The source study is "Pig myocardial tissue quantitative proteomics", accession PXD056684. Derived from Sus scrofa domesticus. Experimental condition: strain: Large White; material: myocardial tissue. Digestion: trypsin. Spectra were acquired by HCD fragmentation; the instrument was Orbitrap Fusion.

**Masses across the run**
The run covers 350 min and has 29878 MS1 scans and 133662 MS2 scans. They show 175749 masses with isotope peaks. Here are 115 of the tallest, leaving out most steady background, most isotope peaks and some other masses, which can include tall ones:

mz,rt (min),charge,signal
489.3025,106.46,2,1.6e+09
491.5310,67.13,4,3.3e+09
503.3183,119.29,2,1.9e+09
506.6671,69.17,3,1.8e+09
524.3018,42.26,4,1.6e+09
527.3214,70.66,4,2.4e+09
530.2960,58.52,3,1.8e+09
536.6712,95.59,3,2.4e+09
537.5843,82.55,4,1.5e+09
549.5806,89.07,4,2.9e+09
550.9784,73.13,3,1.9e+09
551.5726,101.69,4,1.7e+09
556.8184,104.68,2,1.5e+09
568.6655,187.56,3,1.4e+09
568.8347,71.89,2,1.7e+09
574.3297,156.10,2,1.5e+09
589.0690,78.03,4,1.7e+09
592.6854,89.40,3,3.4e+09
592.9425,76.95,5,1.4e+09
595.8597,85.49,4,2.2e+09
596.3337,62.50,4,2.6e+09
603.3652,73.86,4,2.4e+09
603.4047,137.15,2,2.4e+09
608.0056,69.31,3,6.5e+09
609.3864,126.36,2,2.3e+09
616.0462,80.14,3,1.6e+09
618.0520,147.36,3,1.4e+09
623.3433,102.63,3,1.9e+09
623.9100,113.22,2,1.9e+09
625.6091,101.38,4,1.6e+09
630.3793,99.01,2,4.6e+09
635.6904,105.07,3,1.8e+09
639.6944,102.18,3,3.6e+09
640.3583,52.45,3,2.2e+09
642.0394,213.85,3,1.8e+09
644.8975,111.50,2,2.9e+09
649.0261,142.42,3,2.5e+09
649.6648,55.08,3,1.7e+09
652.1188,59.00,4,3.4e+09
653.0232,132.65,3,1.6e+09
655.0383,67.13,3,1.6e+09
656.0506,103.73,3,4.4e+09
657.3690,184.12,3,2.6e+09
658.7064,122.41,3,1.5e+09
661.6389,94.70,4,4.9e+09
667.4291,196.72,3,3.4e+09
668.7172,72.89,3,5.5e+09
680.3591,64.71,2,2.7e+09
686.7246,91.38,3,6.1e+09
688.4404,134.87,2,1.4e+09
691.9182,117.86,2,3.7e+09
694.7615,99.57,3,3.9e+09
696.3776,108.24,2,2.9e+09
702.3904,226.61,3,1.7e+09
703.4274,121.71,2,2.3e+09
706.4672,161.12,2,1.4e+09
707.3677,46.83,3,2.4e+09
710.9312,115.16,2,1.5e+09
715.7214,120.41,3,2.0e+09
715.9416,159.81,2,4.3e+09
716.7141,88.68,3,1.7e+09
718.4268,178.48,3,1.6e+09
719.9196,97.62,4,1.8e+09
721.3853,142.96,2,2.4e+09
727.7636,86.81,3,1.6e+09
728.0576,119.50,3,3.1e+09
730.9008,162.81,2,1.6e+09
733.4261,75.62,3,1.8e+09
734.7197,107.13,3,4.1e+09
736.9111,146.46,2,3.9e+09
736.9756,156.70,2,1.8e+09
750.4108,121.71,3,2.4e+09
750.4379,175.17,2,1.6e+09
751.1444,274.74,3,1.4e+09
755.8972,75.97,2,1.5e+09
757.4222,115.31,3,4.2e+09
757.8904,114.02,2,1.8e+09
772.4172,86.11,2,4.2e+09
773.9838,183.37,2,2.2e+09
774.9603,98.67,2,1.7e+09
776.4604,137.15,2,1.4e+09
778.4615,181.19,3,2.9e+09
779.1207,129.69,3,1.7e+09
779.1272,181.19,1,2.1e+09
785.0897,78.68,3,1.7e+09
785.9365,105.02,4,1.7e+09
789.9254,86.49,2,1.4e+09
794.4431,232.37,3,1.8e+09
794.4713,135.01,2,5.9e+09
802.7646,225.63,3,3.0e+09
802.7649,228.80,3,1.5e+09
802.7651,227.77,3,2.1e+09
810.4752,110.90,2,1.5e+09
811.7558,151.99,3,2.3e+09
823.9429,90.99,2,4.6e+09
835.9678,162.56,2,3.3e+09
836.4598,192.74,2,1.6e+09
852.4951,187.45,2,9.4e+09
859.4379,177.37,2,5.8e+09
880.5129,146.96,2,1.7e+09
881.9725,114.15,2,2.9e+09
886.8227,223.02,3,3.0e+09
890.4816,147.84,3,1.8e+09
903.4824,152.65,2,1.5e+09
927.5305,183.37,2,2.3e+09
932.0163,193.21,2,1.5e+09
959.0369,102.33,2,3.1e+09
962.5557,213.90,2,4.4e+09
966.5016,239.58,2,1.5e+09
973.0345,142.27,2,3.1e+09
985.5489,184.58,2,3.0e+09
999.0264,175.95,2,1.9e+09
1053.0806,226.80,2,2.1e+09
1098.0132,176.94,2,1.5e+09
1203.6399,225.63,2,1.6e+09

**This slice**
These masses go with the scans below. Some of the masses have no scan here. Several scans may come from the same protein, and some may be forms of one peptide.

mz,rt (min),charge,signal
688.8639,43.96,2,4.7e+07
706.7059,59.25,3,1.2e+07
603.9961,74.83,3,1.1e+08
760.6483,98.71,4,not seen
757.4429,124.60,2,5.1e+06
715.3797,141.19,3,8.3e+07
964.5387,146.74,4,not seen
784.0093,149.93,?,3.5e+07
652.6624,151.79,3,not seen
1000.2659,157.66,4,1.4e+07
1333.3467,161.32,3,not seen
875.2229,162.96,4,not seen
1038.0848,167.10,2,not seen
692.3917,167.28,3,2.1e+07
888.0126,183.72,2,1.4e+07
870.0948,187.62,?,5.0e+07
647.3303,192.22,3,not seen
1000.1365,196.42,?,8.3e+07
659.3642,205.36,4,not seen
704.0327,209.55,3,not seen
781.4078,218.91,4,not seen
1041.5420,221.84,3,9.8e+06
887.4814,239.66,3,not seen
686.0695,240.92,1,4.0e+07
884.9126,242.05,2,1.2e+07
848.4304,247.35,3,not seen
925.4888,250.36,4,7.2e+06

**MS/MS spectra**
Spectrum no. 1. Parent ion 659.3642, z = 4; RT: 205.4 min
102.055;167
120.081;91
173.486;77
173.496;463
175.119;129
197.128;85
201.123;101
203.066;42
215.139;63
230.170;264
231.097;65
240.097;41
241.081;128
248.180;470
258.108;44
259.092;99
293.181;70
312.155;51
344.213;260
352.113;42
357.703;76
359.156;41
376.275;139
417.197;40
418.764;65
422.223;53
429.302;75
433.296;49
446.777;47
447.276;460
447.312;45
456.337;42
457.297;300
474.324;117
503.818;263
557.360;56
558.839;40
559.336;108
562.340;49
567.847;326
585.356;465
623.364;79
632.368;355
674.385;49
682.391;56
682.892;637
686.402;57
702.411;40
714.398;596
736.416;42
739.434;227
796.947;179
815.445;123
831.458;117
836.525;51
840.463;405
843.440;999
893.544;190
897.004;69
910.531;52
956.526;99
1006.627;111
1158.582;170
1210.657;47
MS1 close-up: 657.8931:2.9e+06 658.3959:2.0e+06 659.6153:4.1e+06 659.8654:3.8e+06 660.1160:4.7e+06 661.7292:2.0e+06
What each peak is: 682.391 y(11)(2+) | 344.213 b(1) +[+229.1629]-N | 457.297 b(2) +L | 585.356 b(3) +Q | 714.398 b(4) +E | 843.440 b(5) +E | 956.526 b(6) +I | 1158.582 b(8) +SD | 201.123 y(2)-H2O | 429.302 a(2) | 557.360 a(3) | 686.402 a(4) | 815.445 a(5) | 417.197 int SDLT | 102.055 imm. E | 230.170 whole tag
Best hit: [+229.1629]-NLQEEISDLTDQVSLSGK[+229.1629]SI
How sure: probable
From: a variant or close relative of Myosin-7 (MYH7, P79293)

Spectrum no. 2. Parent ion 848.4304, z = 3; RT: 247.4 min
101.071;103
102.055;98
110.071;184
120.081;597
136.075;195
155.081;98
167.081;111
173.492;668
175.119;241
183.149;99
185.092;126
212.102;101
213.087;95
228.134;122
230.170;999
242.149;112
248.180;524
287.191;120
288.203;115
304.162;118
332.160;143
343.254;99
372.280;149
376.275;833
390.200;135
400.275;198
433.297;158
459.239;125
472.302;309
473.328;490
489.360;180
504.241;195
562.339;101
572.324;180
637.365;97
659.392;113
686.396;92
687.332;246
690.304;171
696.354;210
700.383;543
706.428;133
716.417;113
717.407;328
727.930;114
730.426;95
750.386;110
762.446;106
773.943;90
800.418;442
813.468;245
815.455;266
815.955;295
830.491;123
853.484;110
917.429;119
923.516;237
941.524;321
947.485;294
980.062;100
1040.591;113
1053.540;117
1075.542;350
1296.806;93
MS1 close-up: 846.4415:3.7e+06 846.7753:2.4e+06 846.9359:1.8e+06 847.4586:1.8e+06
What each peak is: 175.119 y(1) +R | 304.162 y(2) +E | 504.241 y(4) +AE | 459.239 b(2) +[+229.1629]-ND | 572.324 b(3) +L | 700.383 b(4) +Q | 813.468 b(5) +L | 941.524 b(6) +Q | 1040.591 b(7) +V | 923.516 b(6)-H2O | 101.071 imm. Q | 102.055 imm. E | 230.170 whole tag
Best hit: [+229.1629]-NDLQLQVQAESENLLDAEER
How sure: probable
From: a variant or close relative of Myosin-7 (MYH7, P79293)

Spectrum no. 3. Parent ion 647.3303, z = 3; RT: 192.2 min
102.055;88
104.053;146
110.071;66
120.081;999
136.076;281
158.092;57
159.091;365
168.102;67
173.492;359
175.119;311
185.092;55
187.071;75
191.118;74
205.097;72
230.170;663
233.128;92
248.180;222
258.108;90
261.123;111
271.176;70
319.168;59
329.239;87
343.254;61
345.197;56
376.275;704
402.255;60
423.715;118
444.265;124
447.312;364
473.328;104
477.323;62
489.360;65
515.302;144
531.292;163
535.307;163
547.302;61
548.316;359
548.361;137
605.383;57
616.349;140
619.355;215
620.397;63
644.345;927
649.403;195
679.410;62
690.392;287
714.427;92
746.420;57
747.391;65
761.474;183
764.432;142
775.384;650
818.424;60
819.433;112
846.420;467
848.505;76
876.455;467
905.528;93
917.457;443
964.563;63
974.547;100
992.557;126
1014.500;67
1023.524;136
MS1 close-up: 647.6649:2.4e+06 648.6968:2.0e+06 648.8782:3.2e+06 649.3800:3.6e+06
What each peak is: 175.119 y(1) +R | 548.316 y(4) +PYL | 619.355 y(5) +A | 690.392 y(6) +A | 819.433 y(7) +E | 876.455 y(8) +G | 1023.524 y(9) +F | 329.239 b(1) +[+229.1629]-V | 444.265 b(2) +D | 515.302 b(3) +A | 644.345 b(4) +E | 775.384 b(5) +M | 846.420 b(6) +A | 917.457 b(7) +A | 158.092 y(1)-NH3 | 271.176 y(2)-NH3 | 531.292 y(4)-NH3 | 616.349 a(4) | 747.391 a(5) | 818.424 a(6) | 187.071 int DA | 205.097 int FG | 233.128 int PY-CO | 258.108 int GEA | 261.123 int PY | 102.055 imm. E | 104.053 imm. M | 120.081 imm. F | 136.076 imm. Y | 230.170 whole tag
Best hit: [+229.1629]-VDAEMAAFGEAAPYLR
How sure: secure
From: Myosin-7 (MYH7, P79293)

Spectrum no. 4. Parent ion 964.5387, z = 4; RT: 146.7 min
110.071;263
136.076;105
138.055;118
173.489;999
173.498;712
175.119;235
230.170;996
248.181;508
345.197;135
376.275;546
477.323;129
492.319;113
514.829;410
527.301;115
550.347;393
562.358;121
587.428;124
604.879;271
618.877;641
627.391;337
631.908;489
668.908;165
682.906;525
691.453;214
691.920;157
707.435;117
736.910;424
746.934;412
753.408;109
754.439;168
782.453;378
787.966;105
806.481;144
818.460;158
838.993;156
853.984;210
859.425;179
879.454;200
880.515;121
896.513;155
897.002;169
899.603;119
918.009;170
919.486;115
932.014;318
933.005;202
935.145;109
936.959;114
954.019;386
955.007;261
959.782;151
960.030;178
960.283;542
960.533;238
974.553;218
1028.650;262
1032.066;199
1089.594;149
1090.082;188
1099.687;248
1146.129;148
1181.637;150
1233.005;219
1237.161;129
What each peak is: 376.275 y(1) +K[+229.1629] | 919.486 y(20)(3+) | 587.428 b(1) +[+229.1629]-K[+229.1629] | 899.603 b(4) +ALQ | 1028.650 b(5) +E | 514.829 b(5)(2+) | 1099.687 b(6) +A | 550.347 b(6)(2+) | 618.877 b(7)(2+) +H | 682.906 b(8)(2+) +Q | 746.934 b(9)(2+) +Q | 1089.594 b(15)(2+) | 1237.161 y(18)-H2O(2+) | 960.283 prec-NH3(4+) | 110.071 imm. H | 230.170 whole tag | 960.533 prec-NH3(4+) 13C
Best hit: [+229.1629]-K[+229.1629]ALQEAHQQTLDDLQAEEDK[+229.1629]VNSLSK[+229.1629]
How sure: probable
From: a variant or close relative of Myosin-7 (MYH7, P79293)

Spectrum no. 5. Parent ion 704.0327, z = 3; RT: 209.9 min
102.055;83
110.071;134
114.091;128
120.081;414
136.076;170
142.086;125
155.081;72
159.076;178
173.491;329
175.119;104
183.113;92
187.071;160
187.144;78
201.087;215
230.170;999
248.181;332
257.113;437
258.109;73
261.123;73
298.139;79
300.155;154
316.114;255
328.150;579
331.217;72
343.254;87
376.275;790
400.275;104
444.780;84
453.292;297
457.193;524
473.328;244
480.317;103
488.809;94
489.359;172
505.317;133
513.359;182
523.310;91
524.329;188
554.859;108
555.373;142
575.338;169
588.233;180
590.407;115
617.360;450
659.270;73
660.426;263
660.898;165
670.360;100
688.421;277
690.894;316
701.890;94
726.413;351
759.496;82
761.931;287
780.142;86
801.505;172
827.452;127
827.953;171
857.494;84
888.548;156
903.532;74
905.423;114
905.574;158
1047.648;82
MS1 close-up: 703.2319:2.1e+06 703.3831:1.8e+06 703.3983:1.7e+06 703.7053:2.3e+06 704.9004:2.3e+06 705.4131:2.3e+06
What each peak is: 376.275 y(1) +K[+229.1629] | 905.574 y(5) | 453.292 y(5)(2+) | 488.809 y(6)(2+) +A | 1047.648 y(7) +A | 524.329 y(7)(2+) | 617.360 y(9)(2+) +GE | 690.894 y(10)(2+) +F | 726.413 y(11)(2+) +A | 761.931 y(12)(2+) +A | 827.452 y(13)(2+) +M | 142.086 b(1) +[+42.0106]-V | 257.113 b(2) +D | 328.150 b(3) +A | 457.193 b(4) +E | 588.233 b(5) +M | 659.270 b(6) +A | 888.548 y(5)-NH3 | 444.780 y(5)-NH3(2+) | 114.091 a(1) | 300.155 a(3) | 159.076 int DA-CO | 187.071 int DA | 201.087 int AE | 258.109 int GEA | 261.123 int PY | 316.114 int DAE | 102.055 imm. E | 120.081 imm. F | 136.076 imm. Y | 230.170 whole tag | 827.953 y(13)(2+) 13C
Best hit: [+42.0106]-VDAEMAAFGEAAPYLRK[+229.1629]
How sure: secure
From: Myosin-7 (MYH7, P79293)

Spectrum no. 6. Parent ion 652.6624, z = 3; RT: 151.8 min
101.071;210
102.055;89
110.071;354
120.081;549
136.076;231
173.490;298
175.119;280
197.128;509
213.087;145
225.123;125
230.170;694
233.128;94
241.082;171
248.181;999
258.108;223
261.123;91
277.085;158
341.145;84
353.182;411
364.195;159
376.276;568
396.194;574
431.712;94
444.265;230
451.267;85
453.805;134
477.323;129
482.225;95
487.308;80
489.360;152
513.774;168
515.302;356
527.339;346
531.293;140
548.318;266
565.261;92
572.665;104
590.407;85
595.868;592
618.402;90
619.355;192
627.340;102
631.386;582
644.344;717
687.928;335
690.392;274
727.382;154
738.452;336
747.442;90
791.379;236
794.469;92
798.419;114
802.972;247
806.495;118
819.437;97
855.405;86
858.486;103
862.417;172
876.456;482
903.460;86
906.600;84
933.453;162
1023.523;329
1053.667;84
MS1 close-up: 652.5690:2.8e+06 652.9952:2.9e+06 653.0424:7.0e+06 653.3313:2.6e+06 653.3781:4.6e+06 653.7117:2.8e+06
Against scan 3, the neutral mass is about 16.00 Da heavier. Recurring here: scan 3's b(4), y(1), y(4), y(5), y(6), y(7), y(8) and y(9). Moved by the same mass: scan 3's b(5) to 791.379, b(6) to 862.417, b(7) to 933.453.
What each peak is: 175.119 y(1) +R | 451.267 y(3) +YL | 548.318 y(4) +P | 619.355 y(5) +A | 690.392 y(6) +A | 819.437 y(7) +E | 876.456 y(8) +G | 1023.523 y(9) +F | 444.265 b(2) +[+229.1629]-VD | 515.302 b(3) +A | 644.344 b(4) +E | 791.379 b(5) +M[+15.9949] | 862.417 b(6) +A | 933.453 b(7) +A | 531.293 y(4)-NH3 | 727.382 b(5)-CH4SO | 798.419 b(6)-CH4SO | 487.308 a(3) | 258.108 int GEA | 102.055 imm. E | 120.081 imm. F | 136.076 imm. Y | 230.170 whole tag
Best hit: [+229.1629]-VDAEM[+15.9949]AAFGEAAPYLR
How sure: secure
From: Myosin-7 (MYH7, P79293)

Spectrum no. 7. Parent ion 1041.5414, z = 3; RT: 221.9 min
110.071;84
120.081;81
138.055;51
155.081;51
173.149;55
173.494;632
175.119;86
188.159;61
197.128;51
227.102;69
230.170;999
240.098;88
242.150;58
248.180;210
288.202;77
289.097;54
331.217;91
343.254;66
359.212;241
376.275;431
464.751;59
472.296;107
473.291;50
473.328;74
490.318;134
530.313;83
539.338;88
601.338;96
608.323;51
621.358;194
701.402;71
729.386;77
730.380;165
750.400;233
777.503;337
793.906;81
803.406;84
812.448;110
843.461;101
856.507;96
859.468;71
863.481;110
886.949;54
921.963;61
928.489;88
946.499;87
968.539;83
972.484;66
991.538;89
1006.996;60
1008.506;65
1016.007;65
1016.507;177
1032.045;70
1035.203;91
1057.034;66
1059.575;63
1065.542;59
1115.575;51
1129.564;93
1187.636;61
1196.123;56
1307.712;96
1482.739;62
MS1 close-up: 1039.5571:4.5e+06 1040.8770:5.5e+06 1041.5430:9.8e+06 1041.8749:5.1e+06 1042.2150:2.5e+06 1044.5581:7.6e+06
What each peak is: 376.275 y(1) +K[+229.1629] | 490.318 y(2) +N | 359.212 b(1) +[+229.1629]-E | 472.296 b(2) +L | 601.338 b(3) +E | 730.380 b(4) +E | 843.461 b(5) +I | 608.323 b(8)(2+) +SER | 729.386 b(10)(2+) +LE | 793.906 b(11)(2+) +E | 921.963 b(15)(2+) | 473.291 y(2)-NH3 | 331.217 a(1) | 230.170 whole tag
Best hit: [+229.1629]-ELEEISERLEEAGGASSVQIEM[+15.9949]NK[+229.1629]
How sure: probable
From: a variant or close relative of Myosin-7 (MYH7, P79293)

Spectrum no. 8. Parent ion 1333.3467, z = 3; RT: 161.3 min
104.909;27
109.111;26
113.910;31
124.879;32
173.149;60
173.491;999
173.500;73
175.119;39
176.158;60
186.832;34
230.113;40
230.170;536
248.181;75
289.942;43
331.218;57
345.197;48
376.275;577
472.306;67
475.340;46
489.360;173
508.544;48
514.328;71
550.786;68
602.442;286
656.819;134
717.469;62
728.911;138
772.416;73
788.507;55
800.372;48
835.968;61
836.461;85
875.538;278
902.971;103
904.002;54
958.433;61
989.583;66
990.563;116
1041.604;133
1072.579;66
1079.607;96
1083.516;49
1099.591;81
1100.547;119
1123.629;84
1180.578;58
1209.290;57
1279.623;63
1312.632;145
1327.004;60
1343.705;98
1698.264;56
What each peak is: 376.275 y(1) +K[+229.1629] | 489.360 y(2) +L | 602.442 y(3) +L | 717.469 y(4) +D | 788.507 y(5) +A | 875.538 y(6) +S | 989.583 y(7) +N | 1343.705 y(21)(2+) | 514.328 b(2) +[+229.1629]-QR | 772.416 b(4) +EE | 1100.547 b(7) +QAE | 550.786 b(7)(2+) | 1312.632 b(9) +PD | 656.819 b(9)(2+) | 800.372 b(12)(2+) +GTE | 1083.516 b(7)-NH3 | 1180.578 b(8)-NH3 | 230.170 whole tag
Best hit: [+229.1629]-QREEQAEPDGTEDADK[+229.1629]SAYLM[+15.9949]GLNSADLLK[+229.1629]
How sure: probable
From: a variant or close relative of Myosin-7 (MYH7, P79293)

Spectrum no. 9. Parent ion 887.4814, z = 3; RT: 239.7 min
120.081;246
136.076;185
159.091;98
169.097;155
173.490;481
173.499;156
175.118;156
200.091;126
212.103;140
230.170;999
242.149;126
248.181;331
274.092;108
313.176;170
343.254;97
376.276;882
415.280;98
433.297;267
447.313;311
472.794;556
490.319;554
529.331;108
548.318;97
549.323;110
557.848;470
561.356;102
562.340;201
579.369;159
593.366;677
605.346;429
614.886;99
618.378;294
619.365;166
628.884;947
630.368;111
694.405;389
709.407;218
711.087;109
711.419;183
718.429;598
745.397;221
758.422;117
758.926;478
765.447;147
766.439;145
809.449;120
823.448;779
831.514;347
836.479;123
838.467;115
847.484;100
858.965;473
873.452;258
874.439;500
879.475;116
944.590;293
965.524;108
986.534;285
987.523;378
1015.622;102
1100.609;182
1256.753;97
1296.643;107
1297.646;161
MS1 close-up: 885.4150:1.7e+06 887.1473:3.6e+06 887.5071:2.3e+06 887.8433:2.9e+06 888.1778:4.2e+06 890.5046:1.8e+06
What each peak is: 376.276 y(1) +K[+229.1629] | 447.313 y(2) +A | 561.356 y(3) +N | 618.378 y(4) +G | 765.447 y(5) +F | 836.479 y(6) +A | 965.524 y(7) +E | 630.368 b(4) | 745.397 b(5) +D | 873.452 b(6) +Q | 120.081 imm. F | 230.170 whole tag
Best hit: [+229.1629]-GSLE[+14.0157]DQVTQANPVLEAFGNAK[+229.1629]
How sure: favoured
Next best: [+229.1629]-GSLED[+14.0157]QVTQANPVLEAFGNAK[+229.1629] [outside chance]
The doubt is over which residue is modified.
From: a variant or close relative of Myosin-7 (MYH7, P79293)

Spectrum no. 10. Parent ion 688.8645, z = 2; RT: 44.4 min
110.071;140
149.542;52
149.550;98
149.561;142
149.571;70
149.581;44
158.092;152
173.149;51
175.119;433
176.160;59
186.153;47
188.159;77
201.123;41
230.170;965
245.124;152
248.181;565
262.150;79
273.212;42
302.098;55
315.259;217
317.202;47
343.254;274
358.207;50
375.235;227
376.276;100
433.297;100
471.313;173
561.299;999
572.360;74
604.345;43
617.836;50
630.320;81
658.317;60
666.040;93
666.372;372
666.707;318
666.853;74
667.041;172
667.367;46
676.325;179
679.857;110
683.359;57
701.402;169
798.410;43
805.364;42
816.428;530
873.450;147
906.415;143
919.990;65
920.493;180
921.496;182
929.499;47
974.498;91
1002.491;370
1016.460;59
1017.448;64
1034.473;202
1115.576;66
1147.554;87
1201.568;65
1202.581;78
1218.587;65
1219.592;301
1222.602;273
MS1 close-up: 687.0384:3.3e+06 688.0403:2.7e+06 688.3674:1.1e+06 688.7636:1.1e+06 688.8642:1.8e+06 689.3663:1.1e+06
What each peak is: 175.119 y(1) +R | 262.150 y(2) +S | 375.235 y(3) +L | 561.299 y(5) +GE | 676.325 y(6) +S[+27.9949] | 805.364 y(7) +E | 906.415 y(8) +T | 1034.473 y(9) +Q | 343.254 b(1) +[+229.1629]-L | 471.313 b(2) +Q | 572.360 b(3) +T | 701.402 b(4) +E | 816.428 b(5) +S[+27.9949] | 873.450 b(6) +G | 1002.491 b(7) +E | 1115.576 b(8) +L | 158.092 y(1)-NH3 | 245.124 y(2)-NH3 | 358.207 y(3)-NH3 | 658.317 y(6)-H2O | 1016.460 y(9)-H2O | 1017.448 y(9)-NH3 | 315.259 a(1) | 974.498 a(7) | 679.857 prec-H2O(2+) | 201.123 int LS | 302.098 int ES[+27.9949]G | 230.170 whole tag
Best hit: [+229.1629]-LQTES[+27.9949]GELSR
How sure: probable
From: a variant or close relative of Myosin-7 (MYH7, P79293)

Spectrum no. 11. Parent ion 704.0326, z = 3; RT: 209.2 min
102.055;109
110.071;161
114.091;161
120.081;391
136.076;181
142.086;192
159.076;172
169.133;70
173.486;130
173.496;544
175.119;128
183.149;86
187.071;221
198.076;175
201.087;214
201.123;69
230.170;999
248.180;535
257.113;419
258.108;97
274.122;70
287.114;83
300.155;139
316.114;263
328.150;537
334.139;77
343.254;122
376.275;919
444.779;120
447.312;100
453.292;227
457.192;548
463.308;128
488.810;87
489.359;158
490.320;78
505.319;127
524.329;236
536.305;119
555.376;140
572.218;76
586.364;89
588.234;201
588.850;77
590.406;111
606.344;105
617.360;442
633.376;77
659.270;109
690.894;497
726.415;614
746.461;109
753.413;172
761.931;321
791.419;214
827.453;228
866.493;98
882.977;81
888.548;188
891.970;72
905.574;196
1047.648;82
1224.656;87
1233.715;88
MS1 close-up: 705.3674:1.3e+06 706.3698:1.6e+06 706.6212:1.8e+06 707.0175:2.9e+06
Same precursor as scan 5. Shared peaks include scan 5's y(6)(2+), y(7), y(7)(2+), y(9)(2+), y(10)(2+), y(11)(2+), y(12)(2+) and y(13)(2+).
What each peak is: 376.275 y(1) +K[+229.1629] | 905.574 y(5) | 453.292 y(5)(2+) | 488.810 y(6)(2+) +A | 1047.648 y(7) +A | 524.329 y(7)(2+) | 588.850 y(8)(2+) +E | 1233.715 y(9) +G | 617.360 y(9)(2+) | 690.894 y(10)(2+) +F | 726.415 y(11)(2+) +A | 761.931 y(12)(2+) +A | 827.453 y(13)(2+) +M | 891.970 y(14)(2+) +E | 142.086 b(1) +[+42.0106]-V | 257.113 b(2) +D | 328.150 b(3) +A | 457.192 b(4) +E | 588.234 b(5) +M | 659.270 b(6) +A | 888.548 y(5)-NH3 | 444.779 y(5)-NH3(2+) | 753.413 y(12)-NH3(2+) | 114.091 a(1) | 300.155 a(3) | 159.076 int DA-CO | 187.071 int DA | 201.087 int AE | 258.108 int GEA | 274.122 int MAA | 316.114 int DAE | 334.139 int FGE | 102.055 imm. E | 120.081 imm. F | 136.076 imm. Y | 230.170 whole tag
Best hit: [+42.0106]-VDAEMAAFGEAAPYLRK[+229.1629]
How sure: secure
From: Myosin-7 (MYH7, P79293)

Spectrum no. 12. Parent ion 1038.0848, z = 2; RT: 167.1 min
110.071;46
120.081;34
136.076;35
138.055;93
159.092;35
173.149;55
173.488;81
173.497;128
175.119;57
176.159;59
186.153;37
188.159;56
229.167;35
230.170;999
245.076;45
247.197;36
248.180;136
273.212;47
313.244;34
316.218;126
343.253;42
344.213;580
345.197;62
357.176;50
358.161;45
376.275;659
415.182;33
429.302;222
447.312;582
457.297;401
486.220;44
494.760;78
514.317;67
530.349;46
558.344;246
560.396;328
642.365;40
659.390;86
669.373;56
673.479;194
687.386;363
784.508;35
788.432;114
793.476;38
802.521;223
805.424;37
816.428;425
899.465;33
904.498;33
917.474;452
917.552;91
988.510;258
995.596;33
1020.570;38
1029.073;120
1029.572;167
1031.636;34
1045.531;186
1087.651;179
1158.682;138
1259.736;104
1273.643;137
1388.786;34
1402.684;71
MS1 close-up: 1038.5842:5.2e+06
What each peak is: 376.275 y(1) +K[+229.1629] | 447.312 y(2) +A | 560.396 y(3) +I | 1259.736 y(10) | 1388.786 y(11) +E | 344.213 b(1) +[+229.1629]-N | 457.297 b(2) +L | 558.344 b(3) +T | 687.386 b(4) +E | 816.428 b(5) +E | 669.373 b(4)-H2O | 316.218 a(1) | 429.302 a(2) | 530.349 a(3) | 659.390 a(4) | 788.432 a(5) | 1029.073 prec-H2O(2+) | 1029.572 prec-NH3(2+) | 245.076 int DE | 357.176 int AGLD | 358.161 int LDE | 415.182 int GLDE | 230.170 whole tag
Best hit: [+229.1629]-NLTEELAGLDETIAK[+229.1629]
How sure: secure
From: a variant or close relative of Myosin-7 (MYH7, P79293)

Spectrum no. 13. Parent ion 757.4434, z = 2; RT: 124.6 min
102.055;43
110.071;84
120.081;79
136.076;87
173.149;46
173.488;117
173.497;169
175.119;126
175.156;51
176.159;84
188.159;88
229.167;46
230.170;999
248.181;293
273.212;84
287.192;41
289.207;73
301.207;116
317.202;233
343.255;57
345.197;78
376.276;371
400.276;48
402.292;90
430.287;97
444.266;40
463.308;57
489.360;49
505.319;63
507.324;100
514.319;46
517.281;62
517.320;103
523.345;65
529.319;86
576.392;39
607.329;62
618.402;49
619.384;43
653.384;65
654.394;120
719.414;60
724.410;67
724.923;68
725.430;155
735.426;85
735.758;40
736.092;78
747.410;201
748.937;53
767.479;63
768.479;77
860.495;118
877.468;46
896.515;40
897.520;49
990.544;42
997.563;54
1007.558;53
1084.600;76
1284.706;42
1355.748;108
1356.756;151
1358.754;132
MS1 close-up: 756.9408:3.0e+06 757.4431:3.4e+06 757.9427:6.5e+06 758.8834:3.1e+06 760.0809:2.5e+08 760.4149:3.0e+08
What each peak is: 507.324 y(2) +K[+229.1629]M | 654.394 y(3) +F | 767.479 y(4) +I | 896.515 y(5) +E | 997.563 y(6) +T | 1084.600 y(7) +S | 317.202 b(1) +[+229.1629]-S | 430.287 b(2) +L | 517.320 b(3) +S | 747.410 b(5) +TE | 860.495 b(6) +I | 1007.558 b(7) +F | 289.207 a(1) | 402.292 a(2) | 719.414 a(5) | 748.937 prec-NH3(2+) | 102.055 imm. E | 120.081 imm. F | 230.170 whole tag
Best hit: [+229.1629]-SLSTEIFK[+229.1629]M
How sure: probable
From: a variant or close relative of Myosin-7 (MYH7, P79293)

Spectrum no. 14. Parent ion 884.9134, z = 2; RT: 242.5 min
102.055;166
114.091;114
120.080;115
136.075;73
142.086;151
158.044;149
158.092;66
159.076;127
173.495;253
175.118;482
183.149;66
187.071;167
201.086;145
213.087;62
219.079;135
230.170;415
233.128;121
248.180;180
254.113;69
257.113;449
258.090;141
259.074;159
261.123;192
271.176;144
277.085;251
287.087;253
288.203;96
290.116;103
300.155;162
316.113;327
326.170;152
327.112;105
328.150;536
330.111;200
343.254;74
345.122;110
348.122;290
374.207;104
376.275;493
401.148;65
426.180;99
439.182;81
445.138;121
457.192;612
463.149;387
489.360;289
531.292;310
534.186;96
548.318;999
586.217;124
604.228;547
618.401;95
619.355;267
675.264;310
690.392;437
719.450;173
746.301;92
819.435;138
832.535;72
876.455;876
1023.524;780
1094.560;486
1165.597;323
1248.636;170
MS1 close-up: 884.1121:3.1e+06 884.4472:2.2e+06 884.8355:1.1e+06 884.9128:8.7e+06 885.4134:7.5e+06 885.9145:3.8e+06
Relative to scan 6, this peptide measures about 187.15 Da lighter. The peaks in common include scan 6's y(1), y(4), y(5), y(6), y(7), y(8) and y(9). Shifted by that mass: that scan's b(2) to 257.113, b(3) to 328.150, b(4) to 457.192, b(5) to 604.228, b(6) to 675.264.
What each peak is: 175.118 y(1) +R | 288.203 y(2) +L | 548.318 y(4) +PY | 619.355 y(5) +A | 690.392 y(6) +A | 819.435 y(7) +E | 876.455 y(8) +G | 1023.524 y(9) +F | 1094.560 y(10) +A | 1165.597 y(11) +A | 142.086 b(1) +[+42.0106]-V | 257.113 b(2) +D | 328.150 b(3) +A | 457.192 b(4) +E | 604.228 b(5) +M[+15.9949] | 675.264 b(6) +A | 746.301 b(7) +A | 158.092 y(1)-NH3 | 271.176 y(2)-NH3 | 531.292 y(4)-NH3 | 1248.636 y(12)-CH4SO | 439.182 b(4)-H2O | 586.217 b(5)-H2O | 114.091 a(1) | 300.155 a(3) | 159.076 int DA-CO | 187.071 int DA | 201.086 int AE | 219.079 int M[+15.9949]A | 233.128 int PY-CO | 259.074 int EM[+15.9949]-H2O | 261.123 int PY | 277.085 int EM[+15.9949] | 290.116 int M[+15.9949]AA | 316.113 int DAE | 330.111 int AEM[+15.9949]-H2O | 348.122 int AEM[+15.9949] | 374.207 int PYL | 463.149 int DAEM[+15.9949] | 102.055 imm. E | 120.080 imm. F | 136.075 imm. Y
Best hit: [+42.0106]-VDAEM[+15.9949]AAFGEAAPYLR
How sure: secure
From: Myosin-7 (MYH7, P79293)

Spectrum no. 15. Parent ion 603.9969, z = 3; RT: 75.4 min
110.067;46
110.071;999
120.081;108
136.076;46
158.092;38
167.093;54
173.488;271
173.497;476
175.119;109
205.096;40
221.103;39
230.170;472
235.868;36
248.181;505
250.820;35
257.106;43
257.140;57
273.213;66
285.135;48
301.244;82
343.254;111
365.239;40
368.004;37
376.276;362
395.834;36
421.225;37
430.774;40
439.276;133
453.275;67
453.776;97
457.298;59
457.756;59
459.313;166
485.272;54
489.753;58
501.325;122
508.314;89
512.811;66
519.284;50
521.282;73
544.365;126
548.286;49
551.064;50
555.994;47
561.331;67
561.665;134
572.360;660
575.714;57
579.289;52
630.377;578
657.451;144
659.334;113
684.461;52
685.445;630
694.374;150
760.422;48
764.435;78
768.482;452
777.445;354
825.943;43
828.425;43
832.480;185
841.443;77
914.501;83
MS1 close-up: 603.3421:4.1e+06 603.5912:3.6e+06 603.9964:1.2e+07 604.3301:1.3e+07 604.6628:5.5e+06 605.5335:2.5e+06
What each peak is: 376.276 y(1) +K[+229.1629] | 841.443 y(5) | 421.225 y(5)(2+) | 489.753 y(6)(2+) +H | 343.254 b(1) +[+229.1629]-L | 501.325 b(3) +TG | 572.360 b(4) +A | 685.445 b(5) +I | 832.480 b(6) +M[+15.9949] | 485.272 b(7)(2+) +H | 768.482 b(6)-CH4SO | 544.365 a(4) | 657.451 a(5) | 110.071 imm. H | 136.076 imm. Y | 230.170 whole tag
Best hit: [+229.1629]-LTGAIM[+15.9949]HYGNMK[+229.1629]
How sure: secure
From: a variant or close relative of Myosin-7 (MYH7, P79293)

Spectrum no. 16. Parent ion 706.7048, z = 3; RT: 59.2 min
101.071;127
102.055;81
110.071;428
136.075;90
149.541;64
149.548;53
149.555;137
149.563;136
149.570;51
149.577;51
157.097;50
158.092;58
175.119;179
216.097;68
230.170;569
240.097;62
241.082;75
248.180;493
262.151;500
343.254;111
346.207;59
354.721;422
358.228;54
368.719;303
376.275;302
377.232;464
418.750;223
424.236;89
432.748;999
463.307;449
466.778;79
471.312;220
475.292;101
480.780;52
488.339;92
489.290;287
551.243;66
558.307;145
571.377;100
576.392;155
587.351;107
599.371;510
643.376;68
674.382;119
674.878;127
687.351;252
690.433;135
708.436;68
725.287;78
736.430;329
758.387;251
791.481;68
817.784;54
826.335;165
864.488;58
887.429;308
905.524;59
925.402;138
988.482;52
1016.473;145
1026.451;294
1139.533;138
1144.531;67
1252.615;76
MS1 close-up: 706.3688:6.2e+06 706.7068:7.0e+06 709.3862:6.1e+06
What each peak is: 376.275 y(1) +K[+229.1629] | 358.228 b(1) +[+229.1629]-Q | 558.307 b(3) +AE | 687.351 b(4) +E | 758.387 b(5) +A | 887.429 b(6) +E | 1016.473 b(7) +E | 1144.531 b(8) +Q | 988.482 a(7) | 101.071 imm. Q | 102.055 imm. E | 230.170 whole tag
Best hit: [+229.1629]-QAEEAEEQSNANLVK[+229.1629]
How sure: probable
From: a variant or close relative of Myosin-7 (MYH7, P79293)

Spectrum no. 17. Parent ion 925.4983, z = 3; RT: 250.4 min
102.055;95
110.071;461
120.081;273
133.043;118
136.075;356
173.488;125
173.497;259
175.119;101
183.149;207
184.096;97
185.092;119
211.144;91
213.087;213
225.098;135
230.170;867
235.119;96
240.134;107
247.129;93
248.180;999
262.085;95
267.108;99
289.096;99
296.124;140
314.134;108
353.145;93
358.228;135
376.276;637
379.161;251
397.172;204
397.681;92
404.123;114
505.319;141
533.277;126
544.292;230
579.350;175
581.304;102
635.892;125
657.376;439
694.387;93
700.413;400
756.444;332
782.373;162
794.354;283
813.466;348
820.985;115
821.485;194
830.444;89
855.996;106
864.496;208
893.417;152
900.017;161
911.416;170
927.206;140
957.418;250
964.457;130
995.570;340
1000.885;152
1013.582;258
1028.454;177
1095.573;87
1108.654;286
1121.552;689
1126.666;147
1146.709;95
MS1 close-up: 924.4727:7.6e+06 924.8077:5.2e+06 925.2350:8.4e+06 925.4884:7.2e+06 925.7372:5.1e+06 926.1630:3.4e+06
What each peak is: 376.276 y(1) +K[+229.1629] | 1146.709 y(8) | 102.055 imm. E | 110.071 imm. H | 136.075 imm. Y | 230.170 whole tag
Best hit: [+229.1629]-IEDMAMLTHLN[+0.9840]EPAVLYNLK[+229.1629]
How sure: outside chance
Next best: [+229.1629]-AGRGSGFC[+57.0215]VLGDGK[+229.1629]GGALAPGAGAGR [outside chance]
From: a variant or close relative of Myosin-7 (MYH7, P79293), if the peptide is right

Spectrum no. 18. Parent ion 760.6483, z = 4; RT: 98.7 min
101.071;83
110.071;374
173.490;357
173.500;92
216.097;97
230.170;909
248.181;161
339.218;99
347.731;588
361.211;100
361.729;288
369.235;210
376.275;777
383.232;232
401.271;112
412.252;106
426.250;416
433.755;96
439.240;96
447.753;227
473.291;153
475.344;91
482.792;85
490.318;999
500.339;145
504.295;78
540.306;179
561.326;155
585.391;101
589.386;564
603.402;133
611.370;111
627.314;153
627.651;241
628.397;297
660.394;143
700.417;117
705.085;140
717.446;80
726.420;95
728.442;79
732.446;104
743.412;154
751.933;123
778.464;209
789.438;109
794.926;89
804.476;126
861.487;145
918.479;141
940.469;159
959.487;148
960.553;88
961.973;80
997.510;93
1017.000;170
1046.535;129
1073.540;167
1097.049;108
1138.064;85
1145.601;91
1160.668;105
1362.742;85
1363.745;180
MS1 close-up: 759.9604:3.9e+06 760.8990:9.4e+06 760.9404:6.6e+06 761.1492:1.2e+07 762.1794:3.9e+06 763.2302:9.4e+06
What each peak is: 376.275 y(1) +K[+229.1629] | 490.318 y(2) +N | 589.386 y(3) +V | 717.446 y(4) +Q | 804.476 y(5) +S | 794.926 y(12)(2+) | 959.487 y(15)(2+) +EAE | 961.973 b(14)(2+) | 473.291 y(2)-NH3 | 700.417 y(4)-NH3 | 101.071 imm. Q | 110.071 imm. H | 230.170 whole tag
Best hit: [+229.1629]-R[+0.9840]VQHELEEAEERADIAESQVNK[+229.1629]
How sure: uncertain
Next best: [+229.1629]-RVQ[+0.9840]HELEEAEERADIAESQVNK[+229.1629] [outside chance]; [+229.1629]-RVQHELEEAEER[+0.9840]ADIAESQVNK[+229.1629] [outside chance]
The doubt is over which residue is modified.
From: a variant or close relative of Myosin-7 (MYH7, P79293), if the peptide is right

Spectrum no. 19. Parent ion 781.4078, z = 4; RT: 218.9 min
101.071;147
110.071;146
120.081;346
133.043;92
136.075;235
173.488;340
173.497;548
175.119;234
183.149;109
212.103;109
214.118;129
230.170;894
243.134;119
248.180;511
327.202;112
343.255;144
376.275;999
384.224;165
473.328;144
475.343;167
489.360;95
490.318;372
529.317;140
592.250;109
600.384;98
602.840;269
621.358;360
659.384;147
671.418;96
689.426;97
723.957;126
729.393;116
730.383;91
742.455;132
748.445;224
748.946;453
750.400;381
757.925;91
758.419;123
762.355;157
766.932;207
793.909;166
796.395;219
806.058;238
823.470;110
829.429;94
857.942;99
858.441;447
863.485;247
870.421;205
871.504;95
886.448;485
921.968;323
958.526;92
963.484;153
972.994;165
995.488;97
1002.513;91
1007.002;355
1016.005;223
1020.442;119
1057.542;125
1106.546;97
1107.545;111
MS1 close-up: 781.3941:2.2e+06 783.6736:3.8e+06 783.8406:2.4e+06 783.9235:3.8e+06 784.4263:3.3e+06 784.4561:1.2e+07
Same neutral mass as scan 7, at another charge, but 3 min earlier. Recurring here: scan 7's b(4), b(10)(2+), b(11)(2+), b(15)(2+), y(1) and y(2).
What each peak is: 376.275 y(1) +K[+229.1629] | 490.318 y(2) +N | 730.383 b(4) | 729.393 b(10)(2+) | 793.909 b(11)(2+) +E | 829.429 b(12)(2+) +A | 857.942 b(13)(2+) +G | 886.448 b(14)(2+) +G | 921.968 b(15)(2+) +A | 101.071 imm. Q | 230.170 whole tag
Best hit: [+229.1629]-ELEEISERLEEAGGASSVQIEM[+15.9949]NK[+229.1629]
How sure: probable
From: a variant or close relative of Myosin-7 (MYH7, P79293)

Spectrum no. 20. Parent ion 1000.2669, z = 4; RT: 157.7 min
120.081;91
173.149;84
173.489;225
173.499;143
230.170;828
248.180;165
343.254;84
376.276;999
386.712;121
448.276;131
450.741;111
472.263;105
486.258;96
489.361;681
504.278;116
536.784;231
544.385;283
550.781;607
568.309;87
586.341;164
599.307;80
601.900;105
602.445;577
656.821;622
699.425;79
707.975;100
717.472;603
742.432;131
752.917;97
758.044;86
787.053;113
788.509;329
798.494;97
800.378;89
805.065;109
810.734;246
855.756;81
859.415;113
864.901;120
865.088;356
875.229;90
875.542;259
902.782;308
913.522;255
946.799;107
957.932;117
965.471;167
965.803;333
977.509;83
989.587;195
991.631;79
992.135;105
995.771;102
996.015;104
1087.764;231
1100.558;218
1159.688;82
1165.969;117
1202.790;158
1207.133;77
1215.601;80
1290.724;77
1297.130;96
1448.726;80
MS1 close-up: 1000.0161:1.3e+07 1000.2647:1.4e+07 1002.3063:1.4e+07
The same neutral mass as scan 8, at another charge, but 4 min earlier. The peaks in common include that scan's b(12)(2+), y(1), y(2), y(3), y(4), y(5), y(6) and y(7).
What each peak is: 376.276 y(1) +K[+229.1629] | 489.361 y(2) +L | 602.445 y(3) +L | 717.472 y(4) +D | 788.509 y(5) +A | 875.542 y(6) +S | 989.587 y(7) +N | 1159.688 y(9) +GL | 386.712 b(4)(2+) | 450.741 b(5)(2+) +Q | 486.258 b(6)(2+) +A | 1100.558 b(7) +E | 550.781 b(7)(2+) | 599.307 b(8)(2+) +P | 656.821 b(9)(2+) +D | 800.378 b(12)(2+) +GTE | 995.771 prec-H2O(4+) | 996.015 prec-NH3(4+) | 230.170 whole tag
Best hit: [+229.1629]-QREEQAEPDGTEDADK[+229.1629]SAYLM[+15.9949]GLNSADLLK[+229.1629]
How sure: probable
From: a variant or close relative of Myosin-7 (MYH7, P79293)

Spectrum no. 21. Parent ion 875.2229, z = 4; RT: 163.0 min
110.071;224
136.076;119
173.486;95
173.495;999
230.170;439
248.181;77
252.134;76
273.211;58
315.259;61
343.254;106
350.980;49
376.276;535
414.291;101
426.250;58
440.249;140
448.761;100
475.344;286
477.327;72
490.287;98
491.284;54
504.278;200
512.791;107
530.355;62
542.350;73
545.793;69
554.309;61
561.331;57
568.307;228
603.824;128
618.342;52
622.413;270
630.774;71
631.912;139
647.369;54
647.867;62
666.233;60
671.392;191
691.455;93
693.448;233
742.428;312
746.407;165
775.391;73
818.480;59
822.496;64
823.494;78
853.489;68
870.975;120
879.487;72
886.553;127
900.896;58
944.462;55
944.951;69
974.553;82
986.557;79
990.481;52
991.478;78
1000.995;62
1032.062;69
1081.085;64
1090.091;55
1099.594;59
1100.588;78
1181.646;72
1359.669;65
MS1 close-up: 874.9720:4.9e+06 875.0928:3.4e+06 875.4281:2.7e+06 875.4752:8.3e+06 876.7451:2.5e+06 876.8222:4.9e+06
Relative to scan 4, the neutral mass is about 357.26 Da lighter. Recurring here: that scan's y(1). Shifted by that mass, divided by the ion's charge: scan 4's b(4) to 542.350 (b(3) here), b(5) to 671.392 (b(4) here), b(6) to 742.428 (b(5) here), b(7)(2+) to 440.249 (b(6)(2+) here), b(8)(2+) to 504.278 (b(7)(2+) here).
What each peak is: 376.276 y(1) +K[+229.1629] | 414.291 b(2) +[+229.1629]-AL | 542.350 b(3) +Q | 671.392 b(4) +E | 742.428 b(5) +A | 879.487 b(6) +H | 440.249 b(6)(2+) | 504.278 b(7)(2+) +Q | 568.307 b(8)(2+) +Q | 273.211 a(1) | 870.975 prec-NH3(4+) | 110.071 imm. H | 230.170 whole tag
Best hit: [+229.1629]-ALQEAHQQTLDDLQAEEDK[+229.1629]VNSLSK[+229.1629]
How sure: probable
From: a variant or close relative of Myosin-7 (MYH7, P79293)

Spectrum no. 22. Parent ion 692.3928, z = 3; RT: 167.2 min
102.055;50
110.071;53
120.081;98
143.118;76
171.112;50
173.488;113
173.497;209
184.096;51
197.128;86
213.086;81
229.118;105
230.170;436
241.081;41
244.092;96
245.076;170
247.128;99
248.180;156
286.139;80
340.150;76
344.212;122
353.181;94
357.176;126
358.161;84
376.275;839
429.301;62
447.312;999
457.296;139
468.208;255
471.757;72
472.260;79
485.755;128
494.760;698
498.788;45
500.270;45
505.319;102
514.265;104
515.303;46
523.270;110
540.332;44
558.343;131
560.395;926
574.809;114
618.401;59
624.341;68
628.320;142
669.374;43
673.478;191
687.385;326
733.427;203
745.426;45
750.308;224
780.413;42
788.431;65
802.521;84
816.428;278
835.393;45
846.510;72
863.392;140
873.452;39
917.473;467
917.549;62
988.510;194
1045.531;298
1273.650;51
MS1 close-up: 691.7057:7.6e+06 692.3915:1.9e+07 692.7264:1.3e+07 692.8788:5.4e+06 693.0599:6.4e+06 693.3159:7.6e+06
The same neutral mass as scan 12, at another charge and at about the same time. Shared peaks include scan 12's b(1), b(2), b(3), b(4), b(5), y(1), y(2) and y(3).
What each peak is: 376.275 y(1) +K[+229.1629] | 447.312 y(2) +A | 560.395 y(3) +I | 344.212 b(1) +[+229.1629]-N | 457.296 b(2) +L | 558.343 b(3) +T | 687.385 b(4) +E | 816.428 b(5) +E | 540.332 b(3)-H2O | 669.374 b(4)-H2O | 429.301 a(2) | 788.431 a(5) | 286.139 int GLD | 340.150 int LDE-H2O | 357.176 int AGLD | 358.161 int LDE | 102.055 imm. E | 230.170 whole tag
Best hit: [+229.1629]-NLTEELAGLDETIAK[+229.1629]
How sure: secure
From: a variant or close relative of Myosin-7 (MYH7, P79293)

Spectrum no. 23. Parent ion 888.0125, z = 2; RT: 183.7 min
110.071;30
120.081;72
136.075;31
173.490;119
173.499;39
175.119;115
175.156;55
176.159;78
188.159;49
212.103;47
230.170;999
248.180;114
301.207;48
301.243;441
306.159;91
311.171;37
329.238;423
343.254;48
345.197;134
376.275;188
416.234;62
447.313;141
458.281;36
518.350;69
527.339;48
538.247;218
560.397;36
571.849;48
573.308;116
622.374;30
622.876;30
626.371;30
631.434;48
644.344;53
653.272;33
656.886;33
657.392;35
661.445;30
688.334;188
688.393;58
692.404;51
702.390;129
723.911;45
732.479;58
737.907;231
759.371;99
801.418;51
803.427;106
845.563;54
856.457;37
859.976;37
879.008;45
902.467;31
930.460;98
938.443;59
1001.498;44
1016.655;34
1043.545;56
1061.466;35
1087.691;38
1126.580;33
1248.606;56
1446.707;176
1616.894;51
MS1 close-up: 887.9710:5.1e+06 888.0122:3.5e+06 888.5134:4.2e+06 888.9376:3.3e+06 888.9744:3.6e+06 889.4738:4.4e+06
What each peak is: 447.313 y(2) +K[+229.1629]A | 518.350 y(3) +A | 631.434 y(4) +L | 732.479 y(5) +T | 845.563 y(6) +L | 1087.691 y(8) +LE | 345.197 b(1) +[+229.1629]-D | 458.281 b(2) +I | 573.308 b(3) +D | 688.334 b(4) +D | 801.418 b(5) +L | 930.460 b(6) +E | 1043.545 b(7) +L | 1126.580 b(8)-H2O | 902.467 a(6) | 879.008 prec-H2O(2+) | 230.170 whole tag
Best hit: [+229.1629]-DIDDLELTLAK[+229.1629]A
How sure: secure
From: a variant or close relative of Myosin-7 (MYH7, P79293)

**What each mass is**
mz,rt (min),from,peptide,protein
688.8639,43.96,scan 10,[+229.1629]-LQTES[+27.9949]GELSR,a variant or close relative of MYH7
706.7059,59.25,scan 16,[+229.1629]-QAEEAEEQSNANLVK[+229.1629],a variant or close relative of MYH7
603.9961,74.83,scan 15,[+229.1629]-LTGAIM[+15.9949]HYGNMK[+229.1629],a variant or close relative of MYH7
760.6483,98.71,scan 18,[+229.1629]-R[+0.9840]VQHELEEAEERADIAESQVNK[+229.1629] (only a guess),"a variant or close relative of MYH7, if the peptide is right"
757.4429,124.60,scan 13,[+229.1629]-SLSTEIFK[+229.1629]M,a variant or close relative of MYH7
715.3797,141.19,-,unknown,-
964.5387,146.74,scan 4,[+229.1629]-K[+229.1629]ALQEAHQQTLDDLQAEEDK[+229.1629]VNSLSK[+229.1629],a variant or close relative of MYH7
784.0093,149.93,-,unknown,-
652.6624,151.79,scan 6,[+229.1629]-VDAEM[+15.9949]AAFGEAAPYLR,MYH7
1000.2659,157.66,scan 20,[+229.1629]-QREEQAEPDGTEDADK[+229.1629]SAYLM[+15.9949]GLNSADLLK[+229.1629],a variant or close relative of MYH7
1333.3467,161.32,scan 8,[+229.1629]-QREEQAEPDGTEDADK[+229.1629]SAYLM[+15.9949]GLNSADLLK[+229.1629],a variant or close relative of MYH7
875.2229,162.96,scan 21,[+229.1629]-ALQEAHQQTLDDLQAEEDK[+229.1629]VNSLSK[+229.1629],a variant or close relative of MYH7
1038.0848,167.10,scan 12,[+229.1629]-NLTEELAGLDETIAK[+229.1629],a variant or close relative of MYH7
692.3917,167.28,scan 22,[+229.1629]-NLTEELAGLDETIAK[+229.1629],a variant or close relative of MYH7
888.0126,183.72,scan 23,[+229.1629]-DIDDLELTLAK[+229.1629]A,a variant or close relative of MYH7
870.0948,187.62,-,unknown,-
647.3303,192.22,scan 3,[+229.1629]-VDAEMAAFGEAAPYLR,MYH7
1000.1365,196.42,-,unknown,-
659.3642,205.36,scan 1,[+229.1629]-NLQEEISDLTDQVSLSGK[+229.1629]SI,a variant or close relative of MYH7
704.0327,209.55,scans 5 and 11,[+42.0106]-VDAEMAAFGEAAPYLRK[+229.1629],MYH7
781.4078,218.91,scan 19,[+229.1629]-ELEEISERLEEAGGASSVQIEM[+15.9949]NK[+229.1629],a variant or close relative of MYH7
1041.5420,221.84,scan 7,[+229.1629]-ELEEISERLEEAGGASSVQIEM[+15.9949]NK[+229.1629],a variant or close relative of MYH7
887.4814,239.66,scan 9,[+229.1629]-GSLE[+14.0157]DQVTQANPVLEAFGNAK[+229.1629] (site uncertain),a variant or close relative of MYH7
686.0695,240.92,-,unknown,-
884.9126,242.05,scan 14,[+42.0106]-VDAEM[+15.9949]AAFGEAAPYLR,MYH7
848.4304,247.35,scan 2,[+229.1629]-NDLQLQVQAESENLLDAEER,a variant or close relative of MYH7
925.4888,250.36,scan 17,[+229.1629]-IEDMAMLTHLN[+0.9840]EPAVLYNLK[+229.1629] (only a guess),"a variant or close relative of MYH7, if the peptide is right"

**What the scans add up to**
- Scans 1, 2, 3, 4, 5, 6, 7, 8, 9, 10, 11, 12, 13, 14, 15, 16, 19, 20, 21, 22 and 23: 15 peptides of Myosin-7 (MYH7, P79293) or of its close relatives. Scans 17 and 18 may belong here too.